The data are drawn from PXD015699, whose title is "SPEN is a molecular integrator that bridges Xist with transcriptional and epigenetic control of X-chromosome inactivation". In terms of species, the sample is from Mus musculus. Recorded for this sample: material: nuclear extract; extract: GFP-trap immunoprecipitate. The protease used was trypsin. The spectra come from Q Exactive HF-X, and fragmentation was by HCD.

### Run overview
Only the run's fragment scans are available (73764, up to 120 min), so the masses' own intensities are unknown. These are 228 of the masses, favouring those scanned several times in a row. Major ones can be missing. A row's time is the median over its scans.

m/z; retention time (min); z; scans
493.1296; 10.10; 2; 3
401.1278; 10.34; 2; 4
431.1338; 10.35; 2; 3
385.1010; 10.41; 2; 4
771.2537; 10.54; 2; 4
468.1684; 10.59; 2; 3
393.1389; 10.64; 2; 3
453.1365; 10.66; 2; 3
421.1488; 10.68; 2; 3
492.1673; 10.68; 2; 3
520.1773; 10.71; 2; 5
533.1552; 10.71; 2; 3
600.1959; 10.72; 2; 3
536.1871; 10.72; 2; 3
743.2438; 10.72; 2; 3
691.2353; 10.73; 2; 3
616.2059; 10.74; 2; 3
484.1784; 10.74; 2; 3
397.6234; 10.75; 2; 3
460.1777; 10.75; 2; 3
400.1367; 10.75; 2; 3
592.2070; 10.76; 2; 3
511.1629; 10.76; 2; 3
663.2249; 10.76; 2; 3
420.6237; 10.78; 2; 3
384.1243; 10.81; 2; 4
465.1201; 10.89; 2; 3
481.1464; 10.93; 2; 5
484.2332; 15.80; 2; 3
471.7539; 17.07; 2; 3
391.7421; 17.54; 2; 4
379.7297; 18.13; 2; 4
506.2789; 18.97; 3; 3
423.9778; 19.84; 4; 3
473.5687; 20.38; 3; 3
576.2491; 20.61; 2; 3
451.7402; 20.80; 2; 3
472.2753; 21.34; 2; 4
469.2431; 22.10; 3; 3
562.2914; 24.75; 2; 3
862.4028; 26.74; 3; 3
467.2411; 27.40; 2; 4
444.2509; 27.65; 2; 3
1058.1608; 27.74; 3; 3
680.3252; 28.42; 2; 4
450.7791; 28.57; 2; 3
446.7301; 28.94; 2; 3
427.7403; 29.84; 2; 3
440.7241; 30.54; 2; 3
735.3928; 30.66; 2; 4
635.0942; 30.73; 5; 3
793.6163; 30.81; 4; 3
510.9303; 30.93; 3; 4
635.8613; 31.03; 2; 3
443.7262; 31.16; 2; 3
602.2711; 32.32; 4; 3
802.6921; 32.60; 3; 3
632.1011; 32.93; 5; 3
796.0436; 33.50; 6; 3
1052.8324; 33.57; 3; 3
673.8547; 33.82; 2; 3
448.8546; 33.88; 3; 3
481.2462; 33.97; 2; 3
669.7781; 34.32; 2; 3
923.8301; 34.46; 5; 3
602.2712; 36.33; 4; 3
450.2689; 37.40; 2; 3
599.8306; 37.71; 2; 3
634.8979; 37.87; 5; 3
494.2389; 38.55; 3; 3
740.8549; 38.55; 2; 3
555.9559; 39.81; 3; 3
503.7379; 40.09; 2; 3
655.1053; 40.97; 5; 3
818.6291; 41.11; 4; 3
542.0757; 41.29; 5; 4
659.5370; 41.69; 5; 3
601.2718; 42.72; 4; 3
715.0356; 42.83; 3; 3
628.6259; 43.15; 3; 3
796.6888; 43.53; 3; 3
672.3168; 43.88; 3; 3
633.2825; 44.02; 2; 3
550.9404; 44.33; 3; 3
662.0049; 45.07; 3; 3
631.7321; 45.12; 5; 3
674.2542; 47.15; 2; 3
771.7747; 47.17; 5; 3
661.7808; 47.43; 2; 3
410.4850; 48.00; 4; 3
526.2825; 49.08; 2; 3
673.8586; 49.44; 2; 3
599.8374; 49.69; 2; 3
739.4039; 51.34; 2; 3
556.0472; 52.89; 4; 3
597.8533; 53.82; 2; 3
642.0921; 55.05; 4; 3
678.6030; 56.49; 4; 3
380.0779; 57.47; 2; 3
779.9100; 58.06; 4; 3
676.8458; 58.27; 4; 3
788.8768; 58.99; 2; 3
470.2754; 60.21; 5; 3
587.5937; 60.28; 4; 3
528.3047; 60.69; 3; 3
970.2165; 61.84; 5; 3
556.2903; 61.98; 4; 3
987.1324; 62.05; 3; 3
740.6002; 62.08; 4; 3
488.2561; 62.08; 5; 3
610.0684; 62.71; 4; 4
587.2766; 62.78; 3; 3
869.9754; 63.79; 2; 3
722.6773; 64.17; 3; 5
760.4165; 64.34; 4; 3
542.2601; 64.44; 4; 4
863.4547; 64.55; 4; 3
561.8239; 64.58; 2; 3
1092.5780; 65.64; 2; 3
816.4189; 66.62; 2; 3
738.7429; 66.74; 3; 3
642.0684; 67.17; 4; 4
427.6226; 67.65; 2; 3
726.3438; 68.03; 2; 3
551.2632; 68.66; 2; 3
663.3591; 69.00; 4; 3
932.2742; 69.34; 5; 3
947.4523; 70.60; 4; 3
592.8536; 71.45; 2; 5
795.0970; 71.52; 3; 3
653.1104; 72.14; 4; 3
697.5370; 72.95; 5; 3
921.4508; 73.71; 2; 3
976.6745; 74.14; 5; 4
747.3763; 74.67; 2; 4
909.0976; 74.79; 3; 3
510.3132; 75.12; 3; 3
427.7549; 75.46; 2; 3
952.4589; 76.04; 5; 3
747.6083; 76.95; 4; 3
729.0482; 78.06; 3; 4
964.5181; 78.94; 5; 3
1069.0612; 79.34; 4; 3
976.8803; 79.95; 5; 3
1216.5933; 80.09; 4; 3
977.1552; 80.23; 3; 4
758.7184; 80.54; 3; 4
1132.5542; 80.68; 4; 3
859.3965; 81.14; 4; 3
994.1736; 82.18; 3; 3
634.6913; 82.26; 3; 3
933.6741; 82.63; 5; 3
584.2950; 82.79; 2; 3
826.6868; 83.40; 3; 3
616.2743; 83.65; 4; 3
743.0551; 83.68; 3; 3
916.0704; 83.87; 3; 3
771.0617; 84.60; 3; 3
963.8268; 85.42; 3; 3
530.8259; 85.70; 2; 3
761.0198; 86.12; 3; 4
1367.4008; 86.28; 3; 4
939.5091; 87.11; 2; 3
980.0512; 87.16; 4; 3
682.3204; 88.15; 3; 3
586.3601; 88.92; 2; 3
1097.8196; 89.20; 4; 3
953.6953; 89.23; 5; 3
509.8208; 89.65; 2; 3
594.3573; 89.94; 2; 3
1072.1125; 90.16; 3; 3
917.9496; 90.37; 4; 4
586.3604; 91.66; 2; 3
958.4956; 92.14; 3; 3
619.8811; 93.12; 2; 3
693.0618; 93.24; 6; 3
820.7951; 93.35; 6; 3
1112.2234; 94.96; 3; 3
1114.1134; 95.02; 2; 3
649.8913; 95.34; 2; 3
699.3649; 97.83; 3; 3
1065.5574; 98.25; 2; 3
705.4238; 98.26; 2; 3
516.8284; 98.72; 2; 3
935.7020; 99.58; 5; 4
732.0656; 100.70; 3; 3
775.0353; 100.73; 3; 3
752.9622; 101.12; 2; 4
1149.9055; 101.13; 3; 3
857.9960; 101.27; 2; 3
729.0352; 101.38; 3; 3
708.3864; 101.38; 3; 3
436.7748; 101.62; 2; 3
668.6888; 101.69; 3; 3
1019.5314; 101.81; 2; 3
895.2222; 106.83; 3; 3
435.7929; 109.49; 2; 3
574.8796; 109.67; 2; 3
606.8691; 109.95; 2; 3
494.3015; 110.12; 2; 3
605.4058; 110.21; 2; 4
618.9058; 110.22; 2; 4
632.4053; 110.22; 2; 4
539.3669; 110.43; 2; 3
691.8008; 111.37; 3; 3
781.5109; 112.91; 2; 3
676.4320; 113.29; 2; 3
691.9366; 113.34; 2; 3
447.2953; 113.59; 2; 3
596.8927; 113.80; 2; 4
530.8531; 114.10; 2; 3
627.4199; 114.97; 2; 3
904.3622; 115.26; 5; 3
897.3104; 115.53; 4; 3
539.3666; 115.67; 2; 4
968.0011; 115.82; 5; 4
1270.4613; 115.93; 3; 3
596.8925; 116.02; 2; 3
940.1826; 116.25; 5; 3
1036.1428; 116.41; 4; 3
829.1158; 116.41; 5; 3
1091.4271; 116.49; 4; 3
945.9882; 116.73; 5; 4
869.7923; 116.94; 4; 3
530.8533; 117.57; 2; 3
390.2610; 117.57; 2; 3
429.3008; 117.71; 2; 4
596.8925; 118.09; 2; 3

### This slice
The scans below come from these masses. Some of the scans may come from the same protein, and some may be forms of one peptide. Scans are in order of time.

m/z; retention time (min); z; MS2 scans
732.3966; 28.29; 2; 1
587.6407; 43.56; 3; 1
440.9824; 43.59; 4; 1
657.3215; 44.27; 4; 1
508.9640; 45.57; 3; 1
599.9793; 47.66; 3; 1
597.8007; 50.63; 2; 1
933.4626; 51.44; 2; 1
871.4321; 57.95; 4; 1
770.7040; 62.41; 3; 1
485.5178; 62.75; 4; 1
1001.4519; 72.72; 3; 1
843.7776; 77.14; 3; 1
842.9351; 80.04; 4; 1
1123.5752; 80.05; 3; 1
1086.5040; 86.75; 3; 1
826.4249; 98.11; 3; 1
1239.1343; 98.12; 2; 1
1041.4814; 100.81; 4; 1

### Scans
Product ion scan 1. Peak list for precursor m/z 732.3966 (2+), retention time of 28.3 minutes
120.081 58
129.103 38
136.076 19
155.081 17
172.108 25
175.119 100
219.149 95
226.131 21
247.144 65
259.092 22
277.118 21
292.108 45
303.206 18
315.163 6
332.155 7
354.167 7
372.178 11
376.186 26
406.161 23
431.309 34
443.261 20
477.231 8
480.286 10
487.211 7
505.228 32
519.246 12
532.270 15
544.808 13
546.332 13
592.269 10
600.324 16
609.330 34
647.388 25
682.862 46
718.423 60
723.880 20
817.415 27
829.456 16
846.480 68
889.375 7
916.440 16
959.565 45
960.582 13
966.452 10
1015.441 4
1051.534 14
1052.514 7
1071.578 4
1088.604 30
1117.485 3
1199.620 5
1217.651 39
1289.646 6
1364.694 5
Proposed sequence: VFEELQATDKKR
ID confidence: near certain, 99%
From: Nuclear pore complex protein Nup107 (Nup107, Q8BH74)
Explained peaks:
- 175.119: y1
- 219.149: a2
- 846.480: y7
- 247.144: b2
- 718.423: y6
- 120.081: imm F
- 682.862: y11²⁺
- 959.565: y8
- 1217.651: y10
- 609.330: y10²⁺
- 431.309: y3
- 505.228: b4
- 1088.604: y9
- 817.415: b7
- 376.186: b3
- 647.388: y5
- 406.161: int. FEE
- 259.092: int. EE
- 277.118: int. FE
- 723.880: precursor-NH3²⁺
- 600.324: y10-H2O²⁺
- 829.456: y7-NH3
- 546.332: y4
- 544.808: y9²⁺
- 519.246: int. FEEL
- 372.178: int. EEL
- 480.286: y8²⁺
- 477.231: a4
- 354.167: int. EEL-H2O
- 1071.578: y9-NH3

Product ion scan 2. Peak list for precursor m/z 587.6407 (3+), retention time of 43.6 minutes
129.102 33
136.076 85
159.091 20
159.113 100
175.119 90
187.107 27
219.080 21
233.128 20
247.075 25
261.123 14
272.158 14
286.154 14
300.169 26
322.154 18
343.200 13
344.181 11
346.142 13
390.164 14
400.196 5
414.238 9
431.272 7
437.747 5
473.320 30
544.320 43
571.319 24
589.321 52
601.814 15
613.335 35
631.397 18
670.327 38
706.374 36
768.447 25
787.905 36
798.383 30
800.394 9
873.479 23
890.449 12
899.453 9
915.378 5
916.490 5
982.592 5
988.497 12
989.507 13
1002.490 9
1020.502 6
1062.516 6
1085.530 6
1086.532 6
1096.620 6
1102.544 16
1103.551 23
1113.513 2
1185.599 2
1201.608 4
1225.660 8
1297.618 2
Proposed sequence: SVYWENTLHSLKQR
ID confidence: near certain, 99%
From: Nuclear pore complex protein Nup107 (Nup107, Q8BH74)
Explained peaks:
- 159.113: a2
- 175.119: y1
- 136.076: imm Y
- 787.905: y12²⁺
- 706.374: y11²⁺
- 613.335: y10²⁺
- 187.107: b2
- 768.447: y6
- 159.091: imm W
- 286.154: y2-NH3
- 1225.660: y10
- 431.272: y3
- 1096.620: y9
Probable co-eluting peptide: NQREAAQVDMVNDGVEDLRGK/4 at m/z 586.79, with y4 473.320, b6 670.327, b7 798.383, y8 873.479, y10 1102.544, y11 1201.608

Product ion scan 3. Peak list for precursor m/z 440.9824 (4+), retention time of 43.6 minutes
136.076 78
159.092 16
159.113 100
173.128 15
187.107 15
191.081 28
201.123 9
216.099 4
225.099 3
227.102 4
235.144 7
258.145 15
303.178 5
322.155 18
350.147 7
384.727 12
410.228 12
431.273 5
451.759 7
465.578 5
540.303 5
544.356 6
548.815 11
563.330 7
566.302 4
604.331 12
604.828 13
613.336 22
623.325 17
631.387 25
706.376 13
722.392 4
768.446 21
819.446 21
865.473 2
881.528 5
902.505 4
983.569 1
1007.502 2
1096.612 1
Same neutral mass as scan 2, in a different charge state and at about the same time. The peaks in common include that scan's b2, y3, y6, y9, y10²⁺ and y11²⁺.
Proposed sequence: SVYWENTLHSLKQR
ID confidence: near certain, 99%
From: Nuclear pore complex protein Nup107 (Nup107, Q8BH74)
Explained peaks:
- 159.113: a2
- 136.076: imm Y
- 631.387: y5
- 613.336: y10²⁺
- 768.446: y6
- 322.155: int. YW-CO
- 159.092: imm W
- 187.107: b2
- 706.376: y11²⁺
- 604.828: y10-NH3²⁺
- 604.331: y10-H2O²⁺
- 384.727: y6²⁺
- 548.815: y9²⁺
- 350.147: int. YW
- 544.356: y4
- 540.303: y9-NH3²⁺
- 881.528: y7
- 431.273: y3
- 303.178: y2
- 216.099: int. NT
- 225.099: int. HS
- 1096.612: y9
Probable co-eluting peptide: ISLGMPVGPNAHK/3 at m/z 440.91, with b2 201.123, y5 566.302, y6 623.325, y7 722.392, y8 819.446, y10 1007.502

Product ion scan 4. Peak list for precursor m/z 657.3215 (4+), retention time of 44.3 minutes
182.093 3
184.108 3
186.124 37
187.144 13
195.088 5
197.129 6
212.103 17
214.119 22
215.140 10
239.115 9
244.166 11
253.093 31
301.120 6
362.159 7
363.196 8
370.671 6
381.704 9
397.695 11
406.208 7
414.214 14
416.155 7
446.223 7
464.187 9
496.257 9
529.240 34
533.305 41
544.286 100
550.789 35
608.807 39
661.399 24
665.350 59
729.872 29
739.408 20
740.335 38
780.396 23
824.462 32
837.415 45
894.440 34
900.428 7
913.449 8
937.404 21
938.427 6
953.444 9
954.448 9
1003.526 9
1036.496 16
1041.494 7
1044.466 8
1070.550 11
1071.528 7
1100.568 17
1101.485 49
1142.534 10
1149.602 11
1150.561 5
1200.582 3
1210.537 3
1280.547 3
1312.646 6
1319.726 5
Proposed sequence: LYHDPNVNGGTELEPVEGNPYRR
ID confidence: near certain, 99%
From: Nuclear pore complex protein Nup107 (Nup107, Q8BH74)
Explained peaks:
- 544.286: y9²⁺
- 665.350: y11²⁺
- 837.415: y15²⁺
- 608.807: y10²⁺
- 740.335: b6
- 186.124: int. NV-CO
- 529.240: b4
- 894.440: y16²⁺
- 253.093: int. HD
- 729.872: y12²⁺
- 780.396: y13²⁺
- 214.119: int. NV
- 212.103: int. PN
- 414.214: b3
- 464.187: int. HDPN
- 381.704: y6²⁺
- 954.448: b8 13C
- 953.444: b8
- 363.196: y9³⁺
- 362.159: b6-NH3²⁺
- 446.223: y7²⁺
- 406.208: y10³⁺
- 416.155: int. YHD
- 370.671: b6²⁺
- 197.129: int. PV
- 184.108: int. PN-CO
- 1280.547: b12-NH3

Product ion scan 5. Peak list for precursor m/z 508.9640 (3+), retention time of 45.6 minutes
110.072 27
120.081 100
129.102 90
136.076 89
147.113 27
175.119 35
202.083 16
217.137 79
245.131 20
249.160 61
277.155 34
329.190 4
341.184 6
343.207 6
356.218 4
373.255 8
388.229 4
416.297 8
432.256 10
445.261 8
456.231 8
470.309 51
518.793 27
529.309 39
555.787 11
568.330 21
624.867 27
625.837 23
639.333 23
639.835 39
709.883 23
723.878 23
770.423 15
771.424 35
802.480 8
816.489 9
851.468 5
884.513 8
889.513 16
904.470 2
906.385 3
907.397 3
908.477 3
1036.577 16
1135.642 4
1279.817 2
Proposed sequence: LYLVFSKEELRK
ID confidence: near certain, 99%
From: Nuclear pore complex protein Nup107 (Nup107, Q8BH74)
Explained peaks:
- 120.081: imm F
- 129.102: y1-H2O
- 136.076: imm Y
- 249.160: a2
- 277.155: b2
- 147.113: y1
- 624.867: y10²⁺
- 518.793: y8²⁺
- 568.330: y9²⁺
- 1036.577: y8
- 889.513: y7
- 445.261: y7²⁺
- 416.297: y3
- 802.480: y6
- 1135.642: y9

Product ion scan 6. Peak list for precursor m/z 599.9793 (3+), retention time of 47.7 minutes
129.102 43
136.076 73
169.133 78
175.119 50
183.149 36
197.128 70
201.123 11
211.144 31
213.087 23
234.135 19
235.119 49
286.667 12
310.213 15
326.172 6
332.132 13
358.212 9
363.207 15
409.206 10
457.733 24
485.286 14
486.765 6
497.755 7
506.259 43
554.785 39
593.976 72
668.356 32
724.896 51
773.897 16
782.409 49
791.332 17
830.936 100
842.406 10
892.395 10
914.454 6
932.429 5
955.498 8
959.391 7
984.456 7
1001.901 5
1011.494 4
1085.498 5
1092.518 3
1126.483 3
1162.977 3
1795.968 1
Proposed sequence: HPDISYILGTEGRSPR
ID confidence: very likely, 90%
From: Nuclear pore complex protein Nup107 (Nup107, Q8BH74)
Explained peaks:
- 830.936: y15²⁺
- 136.076: imm Y
- 593.976: precursor-H2O³⁺
- 724.896: y13²⁺
- 175.119: y1
- 235.119: b2
- 782.409: y14²⁺
- 668.356: y12²⁺
- 213.087: int. PD
- 773.897: y14-NH3²⁺
- 332.132: b3-H2O
- 286.667: y5²⁺
- 201.123: int. IS
- 842.406: y8-NH3
- 955.498: y9-NH3
- 326.172: int. PDI
- 486.765: y9²⁺

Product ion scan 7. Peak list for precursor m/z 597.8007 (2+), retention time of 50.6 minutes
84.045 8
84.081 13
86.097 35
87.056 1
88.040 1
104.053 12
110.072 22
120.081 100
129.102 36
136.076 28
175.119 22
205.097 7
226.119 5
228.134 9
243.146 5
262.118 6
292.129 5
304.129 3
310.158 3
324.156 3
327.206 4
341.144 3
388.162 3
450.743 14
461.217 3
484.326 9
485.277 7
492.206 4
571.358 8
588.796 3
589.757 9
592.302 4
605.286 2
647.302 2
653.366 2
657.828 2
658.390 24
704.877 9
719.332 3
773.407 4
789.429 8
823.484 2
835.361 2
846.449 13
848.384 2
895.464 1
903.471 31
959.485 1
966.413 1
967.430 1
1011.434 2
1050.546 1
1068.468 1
Proposed sequence: SGFGGMSSPVIR
ID confidence: near certain, 99%
From: Nuclear pore complex protein Nup107 (Nup107, Q8BH74)
Explained peaks:
- 120.081: imm F
- 86.097: imm L/I
- 903.471: y9
- 658.390: y6
- 175.119: y1
- 846.449: y8
- 104.053: imm M
- 484.326: y4
- 571.358: y5
- 789.429: y7
- 205.097: int. GF
- 262.118: int. GFG
- 292.129: b3
- 588.796: precursor-H2O²⁺
- 388.162: b5-H2O
- 1050.546: y10

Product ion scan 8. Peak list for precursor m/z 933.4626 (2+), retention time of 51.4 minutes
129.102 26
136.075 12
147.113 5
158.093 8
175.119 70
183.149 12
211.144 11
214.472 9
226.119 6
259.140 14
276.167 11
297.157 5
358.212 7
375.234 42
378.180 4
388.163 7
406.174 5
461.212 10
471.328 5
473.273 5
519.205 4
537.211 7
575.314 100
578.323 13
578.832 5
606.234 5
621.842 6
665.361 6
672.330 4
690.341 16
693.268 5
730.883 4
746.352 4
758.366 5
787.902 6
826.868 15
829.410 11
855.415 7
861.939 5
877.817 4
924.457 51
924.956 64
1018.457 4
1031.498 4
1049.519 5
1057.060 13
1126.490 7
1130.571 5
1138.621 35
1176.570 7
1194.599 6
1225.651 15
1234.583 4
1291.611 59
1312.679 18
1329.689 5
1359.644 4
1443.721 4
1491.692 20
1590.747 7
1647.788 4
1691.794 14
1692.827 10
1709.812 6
Proposed sequence: SGFGGMSSPVIRDAEVTR
ID confidence: near certain, 99%
From: Nuclear pore complex protein Nup107 (Nup107, Q8BH74)
Explained peaks:
- 575.314: y5
- 175.119: y1
- 924.956: precursor-NH3²⁺
- 1291.611: b13
- 924.457: precursor-H2O²⁺
- 375.234: y3
- 1138.621: y10-NH3
- 1491.692: b15
- 1312.679: y12-NH3
- 690.341: y6
- 1225.651: y11-NH3
- 259.140: y2-NH3
- 1691.794: b17
- 578.323: y10²⁺
- 829.410: y7-NH3
- 276.167: y2
- 158.093: y1-NH3
- 1176.570: b12
- 358.212: y3-NH3
- 1590.747: b16
- 537.211: b6
- 388.163: b5-H2O
- 787.902: y15²⁺
- 621.842: y11²⁺
- 665.361: y12²⁺
- 693.268: b8-H2O
- 606.234: b7-H2O
- 406.174: b5
- 672.330: y6-H2O
- 746.352: b15²⁺
- 519.205: b6-H2O
- 1443.721: y13-NH3
- 730.883: y13²⁺
- 378.180: a5

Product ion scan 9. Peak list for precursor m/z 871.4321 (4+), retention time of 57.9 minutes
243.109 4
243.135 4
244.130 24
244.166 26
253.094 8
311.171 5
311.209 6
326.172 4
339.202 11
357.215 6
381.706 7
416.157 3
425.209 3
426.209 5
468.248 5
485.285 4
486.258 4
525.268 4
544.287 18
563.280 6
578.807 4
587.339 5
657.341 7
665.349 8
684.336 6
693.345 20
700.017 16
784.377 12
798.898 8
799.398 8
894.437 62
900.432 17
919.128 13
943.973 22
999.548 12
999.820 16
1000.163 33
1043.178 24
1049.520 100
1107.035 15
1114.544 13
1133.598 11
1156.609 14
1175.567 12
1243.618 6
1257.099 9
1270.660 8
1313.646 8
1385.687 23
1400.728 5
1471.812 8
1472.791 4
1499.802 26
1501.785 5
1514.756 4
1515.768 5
Compared with scan 4, the neutral mass is about 856.44 Da heavier. The peaks in common include that scan's y6²⁺, y9²⁺, y11²⁺ and y16²⁺. Moved by the same mass, divided by the ion's charge: scan 4's b3 to 1270.660 (b11 here), b4 to 1385.687 (b12 here), b6²⁺ to 798.898 (b14²⁺ here).
Proposed sequence: AATLEGWKLYHDPNVNGGTELEPVEGNPYRR
ID confidence: very likely, 90%
From: Nuclear pore complex protein Nup107 (Nup107, Q8BH74)
Explained peaks:
- 1049.520: y19²⁺
- 894.437: y16²⁺
- 1000.163: y26³⁺ 13C
- 244.130: b3
- 1385.687: b12
- 943.973: y17²⁺
- 693.345: b12²⁺
- 544.287: y9²⁺
- 700.017: y19³⁺
- 999.820: y26³⁺
- 1107.035: y20²⁺
- 1175.567: y21²⁺
- 1133.598: b10
- 339.202: b4-H2O
- 1257.099: y22²⁺
- 253.094: int. HD
- 799.398: b22³⁺
- 1313.646: y23²⁺
- 665.349: y11²⁺
- 1270.660: b11
- 798.898: b14²⁺
- 381.706: y6²⁺
- 357.215: b4
- 684.336: b12-H2O²⁺
- 311.171: int. PNV
- 468.248: b5-H2O
- 485.285: int. GWKL
- 326.172: int. EPV
- 525.268: b6-H2O
- 486.258: b5
- 243.135: int. LE
- 416.157: int. YHD

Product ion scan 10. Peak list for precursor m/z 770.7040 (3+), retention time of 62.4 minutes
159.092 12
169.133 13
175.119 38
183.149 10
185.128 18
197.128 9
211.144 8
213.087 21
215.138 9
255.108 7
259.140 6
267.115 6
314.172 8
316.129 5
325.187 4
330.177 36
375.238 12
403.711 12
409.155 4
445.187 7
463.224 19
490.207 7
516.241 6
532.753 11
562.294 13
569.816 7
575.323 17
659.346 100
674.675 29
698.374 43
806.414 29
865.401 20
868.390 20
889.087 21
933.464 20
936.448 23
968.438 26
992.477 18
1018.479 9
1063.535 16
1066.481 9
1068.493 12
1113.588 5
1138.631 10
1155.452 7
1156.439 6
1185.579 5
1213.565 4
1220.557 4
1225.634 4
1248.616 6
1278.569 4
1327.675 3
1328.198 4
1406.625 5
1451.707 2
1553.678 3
Compared with scan 8, the neutral mass is about 444.18 Da heavier. Recurring here: scan 8's y1, y3 and y5. Moved by the same mass, divided by the ion's charge: that scan's b15²⁺ to 968.438 (b18²⁺ here).
Proposed sequence: (ac)-MDRSGFGGMSSPVIRDAEVTR
ID confidence: very likely, 90%
From: Nuclear pore complex protein Nup107 (Nup107, Q8BH74)
Explained peaks:
- 175.119: y1
- 674.675: y19³⁺
- 968.438: b18²⁺
- 868.390: b16²⁺
- 933.464: y18²⁺
- 575.323: y5
- 375.238: y3
- 1068.493: b20²⁺
- 1138.631: y10-NH3
- 1155.452: b11
- 445.187: b3
- 569.816: y10-NH3²⁺
- 259.140: y2-NH3
- 1225.634: y11-NH3

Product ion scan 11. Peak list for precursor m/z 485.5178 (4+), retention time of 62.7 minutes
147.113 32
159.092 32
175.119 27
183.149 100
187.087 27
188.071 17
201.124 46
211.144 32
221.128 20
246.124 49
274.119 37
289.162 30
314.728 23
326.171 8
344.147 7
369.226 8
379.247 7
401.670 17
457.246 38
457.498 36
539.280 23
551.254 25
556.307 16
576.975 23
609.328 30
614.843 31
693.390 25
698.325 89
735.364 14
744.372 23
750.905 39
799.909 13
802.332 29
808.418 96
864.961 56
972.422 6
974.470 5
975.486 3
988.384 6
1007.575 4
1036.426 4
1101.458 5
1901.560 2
Proposed sequence: LPLDDLDREDEVRLLK
ID confidence: near certain, 99%
From: Nuclear pore complex protein Nup107 (Nup107, Q8BH74)
Explained peaks:
- 183.149: a2
- 808.418: y13²⁺
- 864.961: y14²⁺
- 750.905: y12²⁺
- 457.246: y15⁴⁺
- 457.498: y15⁴⁺ 13C
- 211.144: b2
- 147.113: y1
- 609.328: y15³⁺
- 693.390: y11²⁺
- 576.975: y14³⁺
- 314.728: y5²⁺
- 539.280: y13³⁺
- 799.909: y13-NH3²⁺
- 326.171: int. PLD
- 344.147: int. LDD
- 379.247: y6²⁺

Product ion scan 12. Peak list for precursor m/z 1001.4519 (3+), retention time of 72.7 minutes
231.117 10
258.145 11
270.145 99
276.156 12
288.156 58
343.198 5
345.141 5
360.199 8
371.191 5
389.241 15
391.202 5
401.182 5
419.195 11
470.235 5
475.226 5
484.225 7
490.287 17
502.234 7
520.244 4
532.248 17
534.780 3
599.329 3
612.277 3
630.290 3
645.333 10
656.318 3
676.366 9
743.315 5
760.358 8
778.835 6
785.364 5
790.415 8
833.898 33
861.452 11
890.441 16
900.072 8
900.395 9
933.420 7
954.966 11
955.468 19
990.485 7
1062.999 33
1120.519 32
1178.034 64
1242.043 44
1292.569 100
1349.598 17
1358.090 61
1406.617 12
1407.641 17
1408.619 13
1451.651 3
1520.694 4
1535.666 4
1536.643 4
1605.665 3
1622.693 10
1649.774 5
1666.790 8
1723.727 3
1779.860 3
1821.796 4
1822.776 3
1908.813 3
Proposed sequence: TSVMTQDDSEELPREYMEANWTLEK
ID confidence: near certain, 99%
From: Nuclear pore complex protein Nup107 (Nup107, Q8BH74)
Explained peaks:
- 1292.569: y21²⁺
- 270.145: b3-H2O
- 1178.034: y19²⁺
- 1358.090: y22²⁺
- 288.156: b3
- 1242.043: y20²⁺
- 1062.999: y17²⁺
- 833.898: y13²⁺
- 1120.519: y18²⁺
- 490.287: y4
- 1349.598: y22-NH3²⁺
- 1407.641: y23²⁺
- 890.441: y14²⁺
- 389.241: y3
- 276.156: y2
- 258.145: y2-H2O
- 419.195: b4
- 861.452: y7
- 954.966: y15²⁺
- 231.117: int. VM
- 676.366: y5
- 790.415: y6
- 1666.790: y13
- 990.485: y8
- 502.234: b5-H2O
- 401.182: b4-H2O
- 345.141: int. TQD
- 391.202: a4
- 785.364: y12²⁺
- 1649.774: y13-NH3
- 520.244: b5
- 630.290: b6-H2O
- 1779.860: y14
Probable co-eluting peptide: LNQNPSMAVLIAQSESSQTDQDLGDNAR/3 at m/z 1001.48, with y3 360.199, b4 470.235, y4 475.226, y5 532.248, y6 645.333, y7 760.358, b9 955.468, y13 1406.617, y14 1535.666, y15 1622.693, y17 1821.796

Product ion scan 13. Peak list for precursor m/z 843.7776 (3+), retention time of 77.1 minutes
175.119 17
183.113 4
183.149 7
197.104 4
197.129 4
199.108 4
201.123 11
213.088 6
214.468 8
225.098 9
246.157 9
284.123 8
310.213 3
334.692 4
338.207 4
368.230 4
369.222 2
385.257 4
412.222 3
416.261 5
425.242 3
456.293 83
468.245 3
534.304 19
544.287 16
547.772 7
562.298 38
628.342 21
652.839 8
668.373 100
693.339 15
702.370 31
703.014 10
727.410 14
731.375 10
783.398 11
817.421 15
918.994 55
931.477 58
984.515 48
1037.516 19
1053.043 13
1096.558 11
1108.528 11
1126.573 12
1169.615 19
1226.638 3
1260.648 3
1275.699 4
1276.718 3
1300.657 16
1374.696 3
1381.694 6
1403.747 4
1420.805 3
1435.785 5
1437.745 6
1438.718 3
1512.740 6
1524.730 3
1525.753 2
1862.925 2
Proposed sequence: (pyro)-QLLSHMGSTRPLVTELDPDAPIR
ID confidence: near certain, 99%
From: Nuclear pore complex protein Nup107 (Nup107, Q8BH74)
Explained peaks:
- 668.373: y6
- 456.293: y4
- 931.477: b17²⁺
- 918.994: y17²⁺
- 984.515: y18²⁺
- 562.298: b5
- 702.370: b13²⁺
- 534.304: a5
- 1037.516: b19²⁺
- 175.119: y1
- 544.287: b5-H2O
- 817.421: b15²⁺
- 693.339: b6
- 1053.043: y19²⁺
- 1126.573: y10
- 783.398: y7
- 201.123: int. LS
- 1096.558: y20²⁺
- 731.375: y20³⁺
- 225.098: int. SH
- 284.123: int. PDA
- 652.839: b12²⁺
- 547.772: b10²⁺
- 213.088: int. DP
- 1435.785: y13
- 197.104: int. SH-CO
- 338.207: b3
- 385.257: y3
- 183.113: int. LS-H2O
- 368.230: y3-NH3
- 1403.747: b13
- 334.692: y6²⁺
- 197.129: a2
- 310.213: a3
- 425.242: b4

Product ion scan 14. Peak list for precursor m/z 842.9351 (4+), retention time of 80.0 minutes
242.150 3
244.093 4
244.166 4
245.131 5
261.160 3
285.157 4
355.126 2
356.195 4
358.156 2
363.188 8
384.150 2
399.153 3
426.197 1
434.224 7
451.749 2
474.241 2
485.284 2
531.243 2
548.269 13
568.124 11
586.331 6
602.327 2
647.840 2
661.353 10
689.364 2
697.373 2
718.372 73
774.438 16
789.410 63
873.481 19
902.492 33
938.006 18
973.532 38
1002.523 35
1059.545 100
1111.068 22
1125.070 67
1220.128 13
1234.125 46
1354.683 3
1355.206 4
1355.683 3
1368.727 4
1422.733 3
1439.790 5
Proposed sequence: LLASLYRDRIQSSLEEENMFAIAGINASEK
ID confidence: very likely, 90%
From: Nuclear pore complex protein Nup107 (Nup107, Q8BH74)
Explained peaks:
- 1059.545: b18²⁺
- 718.372: y7
- 1125.070: b19²⁺
- 789.410: y8
- 1234.125: b21²⁺
- 973.532: y10
- 1002.523: b17²⁺
- 902.492: y9
- 873.481: b15²⁺
- 938.006: b16²⁺
- 548.269: y5
- 661.353: y6
- 363.188: y3
- 434.224: y4
- 356.195: int. AGIN
- 244.093: int. EN
- 285.157: int. GIN
- 242.150: int. IQ
- 1354.683: b24²⁺
- 531.243: y5-NH3
- 485.284: int. RIQS
- 451.749: y9²⁺

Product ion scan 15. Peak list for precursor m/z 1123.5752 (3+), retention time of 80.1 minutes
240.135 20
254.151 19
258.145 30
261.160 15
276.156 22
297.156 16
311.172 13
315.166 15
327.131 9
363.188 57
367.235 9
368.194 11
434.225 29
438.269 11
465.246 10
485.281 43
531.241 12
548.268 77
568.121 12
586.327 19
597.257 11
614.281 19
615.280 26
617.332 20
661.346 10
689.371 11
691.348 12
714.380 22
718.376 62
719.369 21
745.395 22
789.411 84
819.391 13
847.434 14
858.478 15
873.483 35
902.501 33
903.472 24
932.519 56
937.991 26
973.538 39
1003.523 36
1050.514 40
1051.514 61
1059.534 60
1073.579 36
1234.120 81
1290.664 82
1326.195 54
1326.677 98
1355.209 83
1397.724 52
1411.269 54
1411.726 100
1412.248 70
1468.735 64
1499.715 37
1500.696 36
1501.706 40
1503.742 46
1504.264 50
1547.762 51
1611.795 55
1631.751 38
Same neutral mass as scan 14, at another charge and at about the same time. Recurring here: that scan's y3, y4, y5, y6, y7, y8, y9 and y10.
Proposed sequence: LLASLYRDRIQSSLEEENMFAIAGINASEK
ID confidence: very likely, 90%
From: Nuclear pore complex protein Nup107 (Nup107, Q8BH74)
Explained peaks:
- 789.411: y8
- 1290.664: b22²⁺
- 1234.120: b21²⁺
- 548.268: y5
- 718.376: y7
- 1059.534: b18²⁺
- 363.188: y3
- 932.519: b8
- 1611.795: b29²⁺
- 1326.195: b23²⁺
- 485.281: int. RIQS
- 973.538: y10
- 873.483: b15²⁺
- 902.501: y9
- 258.145: y2-H2O
- 434.225: y4
- 937.991: b16²⁺
- 276.156: y2
- 531.241: y5-NH3
- 661.346: y6
- 367.235: b4-H2O

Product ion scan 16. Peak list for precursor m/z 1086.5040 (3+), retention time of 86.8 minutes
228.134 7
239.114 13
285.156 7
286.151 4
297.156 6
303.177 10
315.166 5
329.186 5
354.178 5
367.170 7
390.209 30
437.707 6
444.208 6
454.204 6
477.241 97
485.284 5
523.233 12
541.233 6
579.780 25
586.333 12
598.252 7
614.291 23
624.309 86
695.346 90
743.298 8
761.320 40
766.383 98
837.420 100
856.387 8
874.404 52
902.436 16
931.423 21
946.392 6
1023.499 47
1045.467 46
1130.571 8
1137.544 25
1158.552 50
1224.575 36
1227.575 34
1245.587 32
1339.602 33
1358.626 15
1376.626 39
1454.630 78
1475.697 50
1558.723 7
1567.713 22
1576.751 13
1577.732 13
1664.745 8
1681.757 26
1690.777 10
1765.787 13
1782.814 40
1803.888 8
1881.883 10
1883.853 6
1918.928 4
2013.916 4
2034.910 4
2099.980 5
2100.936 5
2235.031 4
Proposed sequence: HTQSSGYLGNLSMVTNLDDSNWAAAFSSQR
ID confidence: near certain, 99%
From: Nuclear pore complex protein Nup107 (Nup107, Q8BH74)
Explained peaks:
- 837.420: y8
- 766.383: y7
- 477.241: y4
- 695.346: y6
- 624.309: y5
- 1454.630: y13
- 874.404: b8
- 1475.697: b14
- 1158.552: b11
- 1023.499: y9
- 1045.467: b10
- 1782.814: y16
- 761.320: b7
- 1376.626: b13
- 1224.575: y11
- 1227.575: b12-H2O
- 1339.602: y12
- 1245.587: b12
- 390.209: y3
- 1681.757: y15
- 1137.544: y10
- 579.780: b11²⁺
- 614.291: b12-H2O²⁺
- 1567.713: y14
- 931.423: b9
- 902.436: b17²⁺
- 1358.626: b13-H2O
- 1576.751: b15
- 1765.787: y16-NH3
- 239.114: b2
- 523.233: b10²⁺
- 1881.883: y17
- 303.177: y2
- 1690.777: b16
- 856.387: b8-H2O
- 228.134: int. NL
- 367.170: b3
- 1558.723: b15-H2O
- 598.252: b6
- 285.156: int. LGN
- 454.204: b4
- 541.233: b5
- 437.707: b8²⁺
- 297.156: int. NLS-H2O
- 444.208: int. TNLD
- 315.166: int. NLS
- 286.151: y2-NH3

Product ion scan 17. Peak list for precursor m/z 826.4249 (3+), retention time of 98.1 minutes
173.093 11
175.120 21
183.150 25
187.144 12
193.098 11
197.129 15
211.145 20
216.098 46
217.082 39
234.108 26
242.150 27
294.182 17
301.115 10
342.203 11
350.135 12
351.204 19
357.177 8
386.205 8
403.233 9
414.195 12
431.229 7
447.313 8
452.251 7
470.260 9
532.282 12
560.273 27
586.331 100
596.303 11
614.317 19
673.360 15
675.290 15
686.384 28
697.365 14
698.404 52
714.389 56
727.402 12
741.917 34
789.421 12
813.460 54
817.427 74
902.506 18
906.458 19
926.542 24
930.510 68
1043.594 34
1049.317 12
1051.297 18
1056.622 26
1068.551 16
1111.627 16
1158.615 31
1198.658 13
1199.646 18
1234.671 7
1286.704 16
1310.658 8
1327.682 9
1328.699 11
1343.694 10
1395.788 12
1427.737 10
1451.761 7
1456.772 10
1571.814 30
Proposed sequence: LRESSLMLLDQGLDPLGYEIQS
ID confidence: very likely, 90%
From: Nuclear pore complex protein Nup107 (Nup107, Q8BH74)
Explained peaks:
- 817.427: b7
- 930.510: b8
- 216.098: y2-H2O
- 217.082: y2-NH3
- 1043.594: b9
- 1158.615: b10
- 1571.814: b14
- 686.384: b6
- 560.273: int. PLGYE
- 234.108: y2
- 906.458: y8
- 673.360: int. PLGYEI
- 350.135: int. GYE
- 414.195: int. LDQG
- 342.203: int. LLD
- 1343.694: b12
- 301.115: int. DQG
- 1456.772: b13
- 470.260: int. LLDQ
- 357.177: int. LDQ
- 431.229: int. PLGY

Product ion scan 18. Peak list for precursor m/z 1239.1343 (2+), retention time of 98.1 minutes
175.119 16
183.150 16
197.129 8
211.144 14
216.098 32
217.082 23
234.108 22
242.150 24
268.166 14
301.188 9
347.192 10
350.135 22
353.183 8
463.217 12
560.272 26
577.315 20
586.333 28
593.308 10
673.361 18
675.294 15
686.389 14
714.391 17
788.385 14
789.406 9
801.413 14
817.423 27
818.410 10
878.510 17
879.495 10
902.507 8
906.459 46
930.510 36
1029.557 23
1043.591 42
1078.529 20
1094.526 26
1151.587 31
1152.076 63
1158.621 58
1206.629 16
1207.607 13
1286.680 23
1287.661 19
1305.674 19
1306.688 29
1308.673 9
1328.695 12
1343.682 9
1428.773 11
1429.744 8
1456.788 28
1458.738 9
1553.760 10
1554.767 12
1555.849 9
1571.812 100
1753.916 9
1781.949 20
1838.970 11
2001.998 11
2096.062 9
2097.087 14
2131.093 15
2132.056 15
The same neutral mass as scan 17, in a different charge state and at about the same time. Recurring here: that scan's b7, b8, b9, b10, b13, b14, y2 and y8.
Proposed sequence: LRESSLMLLDQGLDPLGYEIQS
ID confidence: near certain, 99%
From: Nuclear pore complex protein Nup107 (Nup107, Q8BH74)
Explained peaks:
- 1571.812: b14
- 1158.621: b10
- 906.459: y8
- 1043.591: b9
- 930.510: b8
- 216.098: y2-H2O
- 1456.788: b13
- 817.423: b7
- 560.272: int. PLGYE
- 242.150: int. IQ
- 217.082: y2-NH3
- 1286.680: b11
- 350.135: int. GYE
- 234.108: y2
- 1781.949: b16
- 673.361: int. PLGYEI
- 183.150: int. PL-CO
- 2131.093: b19
- 686.389: b6
- 211.144: int. PL
- 268.166: int. PLG
- 463.217: int. LGYE
- 1838.970: b17
- 347.192: y3

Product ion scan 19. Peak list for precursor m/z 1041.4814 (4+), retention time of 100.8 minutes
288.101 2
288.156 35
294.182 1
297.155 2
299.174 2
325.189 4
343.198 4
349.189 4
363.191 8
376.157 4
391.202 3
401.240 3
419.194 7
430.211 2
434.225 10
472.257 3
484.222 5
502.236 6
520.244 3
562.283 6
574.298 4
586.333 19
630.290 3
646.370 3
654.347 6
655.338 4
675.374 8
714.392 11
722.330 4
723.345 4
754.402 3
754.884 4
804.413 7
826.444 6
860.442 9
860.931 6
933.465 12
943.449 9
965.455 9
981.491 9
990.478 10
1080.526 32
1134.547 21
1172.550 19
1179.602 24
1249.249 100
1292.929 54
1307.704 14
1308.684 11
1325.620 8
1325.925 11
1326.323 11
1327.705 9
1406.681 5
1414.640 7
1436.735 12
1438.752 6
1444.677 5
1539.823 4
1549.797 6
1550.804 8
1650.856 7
Relative to scan 12, this peptide measures about 1160.56 Da heavier. Shared peaks include scan 12's b3, b4 and b5. Moved by the same mass: scan 12's y2 to 1436.735 (y12 here), y3 to 1549.797 (y13 here), y4 to 1650.856 (y14 here).
Proposed sequence: TSVMTQDDSEELPREYMEANWTLEKVFEELQATDK
ID confidence: near certain, 99%
From: Nuclear pore complex protein Nup107 (Nup107, Q8BH74)
Explained peaks:
- 288.156: b3
- 1080.526: y9
- 1179.602: y10
- 1172.550: y29³⁺
- 1307.704: y11
- 1436.735: y12
- 933.465: y8
- 434.225: y4
- 1325.620: y33³⁺
- 1550.804: y13 13C
- 675.374: y6
- 363.191: y3
- 419.194: b4
- 804.413: y7
- 1650.856: y14
- 502.236: b5-H2O
- 1549.797: y13
- 654.347: y11²⁺
- 562.283: y5
- 391.202: a4
- 520.244: b5
- 630.290: b6-H2O

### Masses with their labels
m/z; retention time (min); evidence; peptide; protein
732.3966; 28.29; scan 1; VFEELQATDKKR; Nup107
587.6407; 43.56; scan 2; SVYWENTLHSLKQR; Nup107
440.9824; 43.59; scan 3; SVYWENTLHSLKQR; Nup107
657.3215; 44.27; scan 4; LYHDPNVNGGTELEPVEGNPYRR; Nup107
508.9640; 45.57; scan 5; LYLVFSKEELRK; Nup107
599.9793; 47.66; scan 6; HPDISYILGTEGRSPR; Nup107
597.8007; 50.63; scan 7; SGFGGMSSPVIR; Nup107
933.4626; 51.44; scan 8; SGFGGMSSPVIRDAEVTR; Nup107
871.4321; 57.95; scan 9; AATLEGWKLYHDPNVNGGTELEPVEGNPYRR; Nup107
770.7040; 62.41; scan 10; (ac)-MDRSGFGGMSSPVIRDAEVTR; Nup107
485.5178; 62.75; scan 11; LPLDDLDREDEVRLLK; Nup107
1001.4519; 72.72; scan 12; TSVMTQDDSEELPREYMEANWTLEK; Nup107
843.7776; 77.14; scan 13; (pyro)-QLLSHMGSTRPLVTELDPDAPIR; Nup107
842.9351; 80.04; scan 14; LLASLYRDRIQSSLEEENMFAIAGINASEK; Nup107
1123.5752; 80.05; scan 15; LLASLYRDRIQSSLEEENMFAIAGINASEK; Nup107
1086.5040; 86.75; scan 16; HTQSSGYLGNLSMVTNLDDSNWAAAFSSQR; Nup107
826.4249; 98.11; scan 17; LRESSLMLLDQGLDPLGYEIQS; Nup107
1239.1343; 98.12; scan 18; LRESSLMLLDQGLDPLGYEIQS; Nup107
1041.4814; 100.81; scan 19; TSVMTQDDSEELPREYMEANWTLEKVFEELQATDK; Nup107

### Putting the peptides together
- Scans 1, 2, 3, 4, 5, 6, 7, 8, 9, 10, 11, 12, 13, 14, 15, 16, 17, 18 and 19: 16 peptides of Nuclear pore complex protein Nup107 (Nup107, Q8BH74). These scans cover residues 1-21, 74-119, 222-251, 295-331, 334-349, 376-406, 468-504, 889-900 and 905-926 of its 926 residues.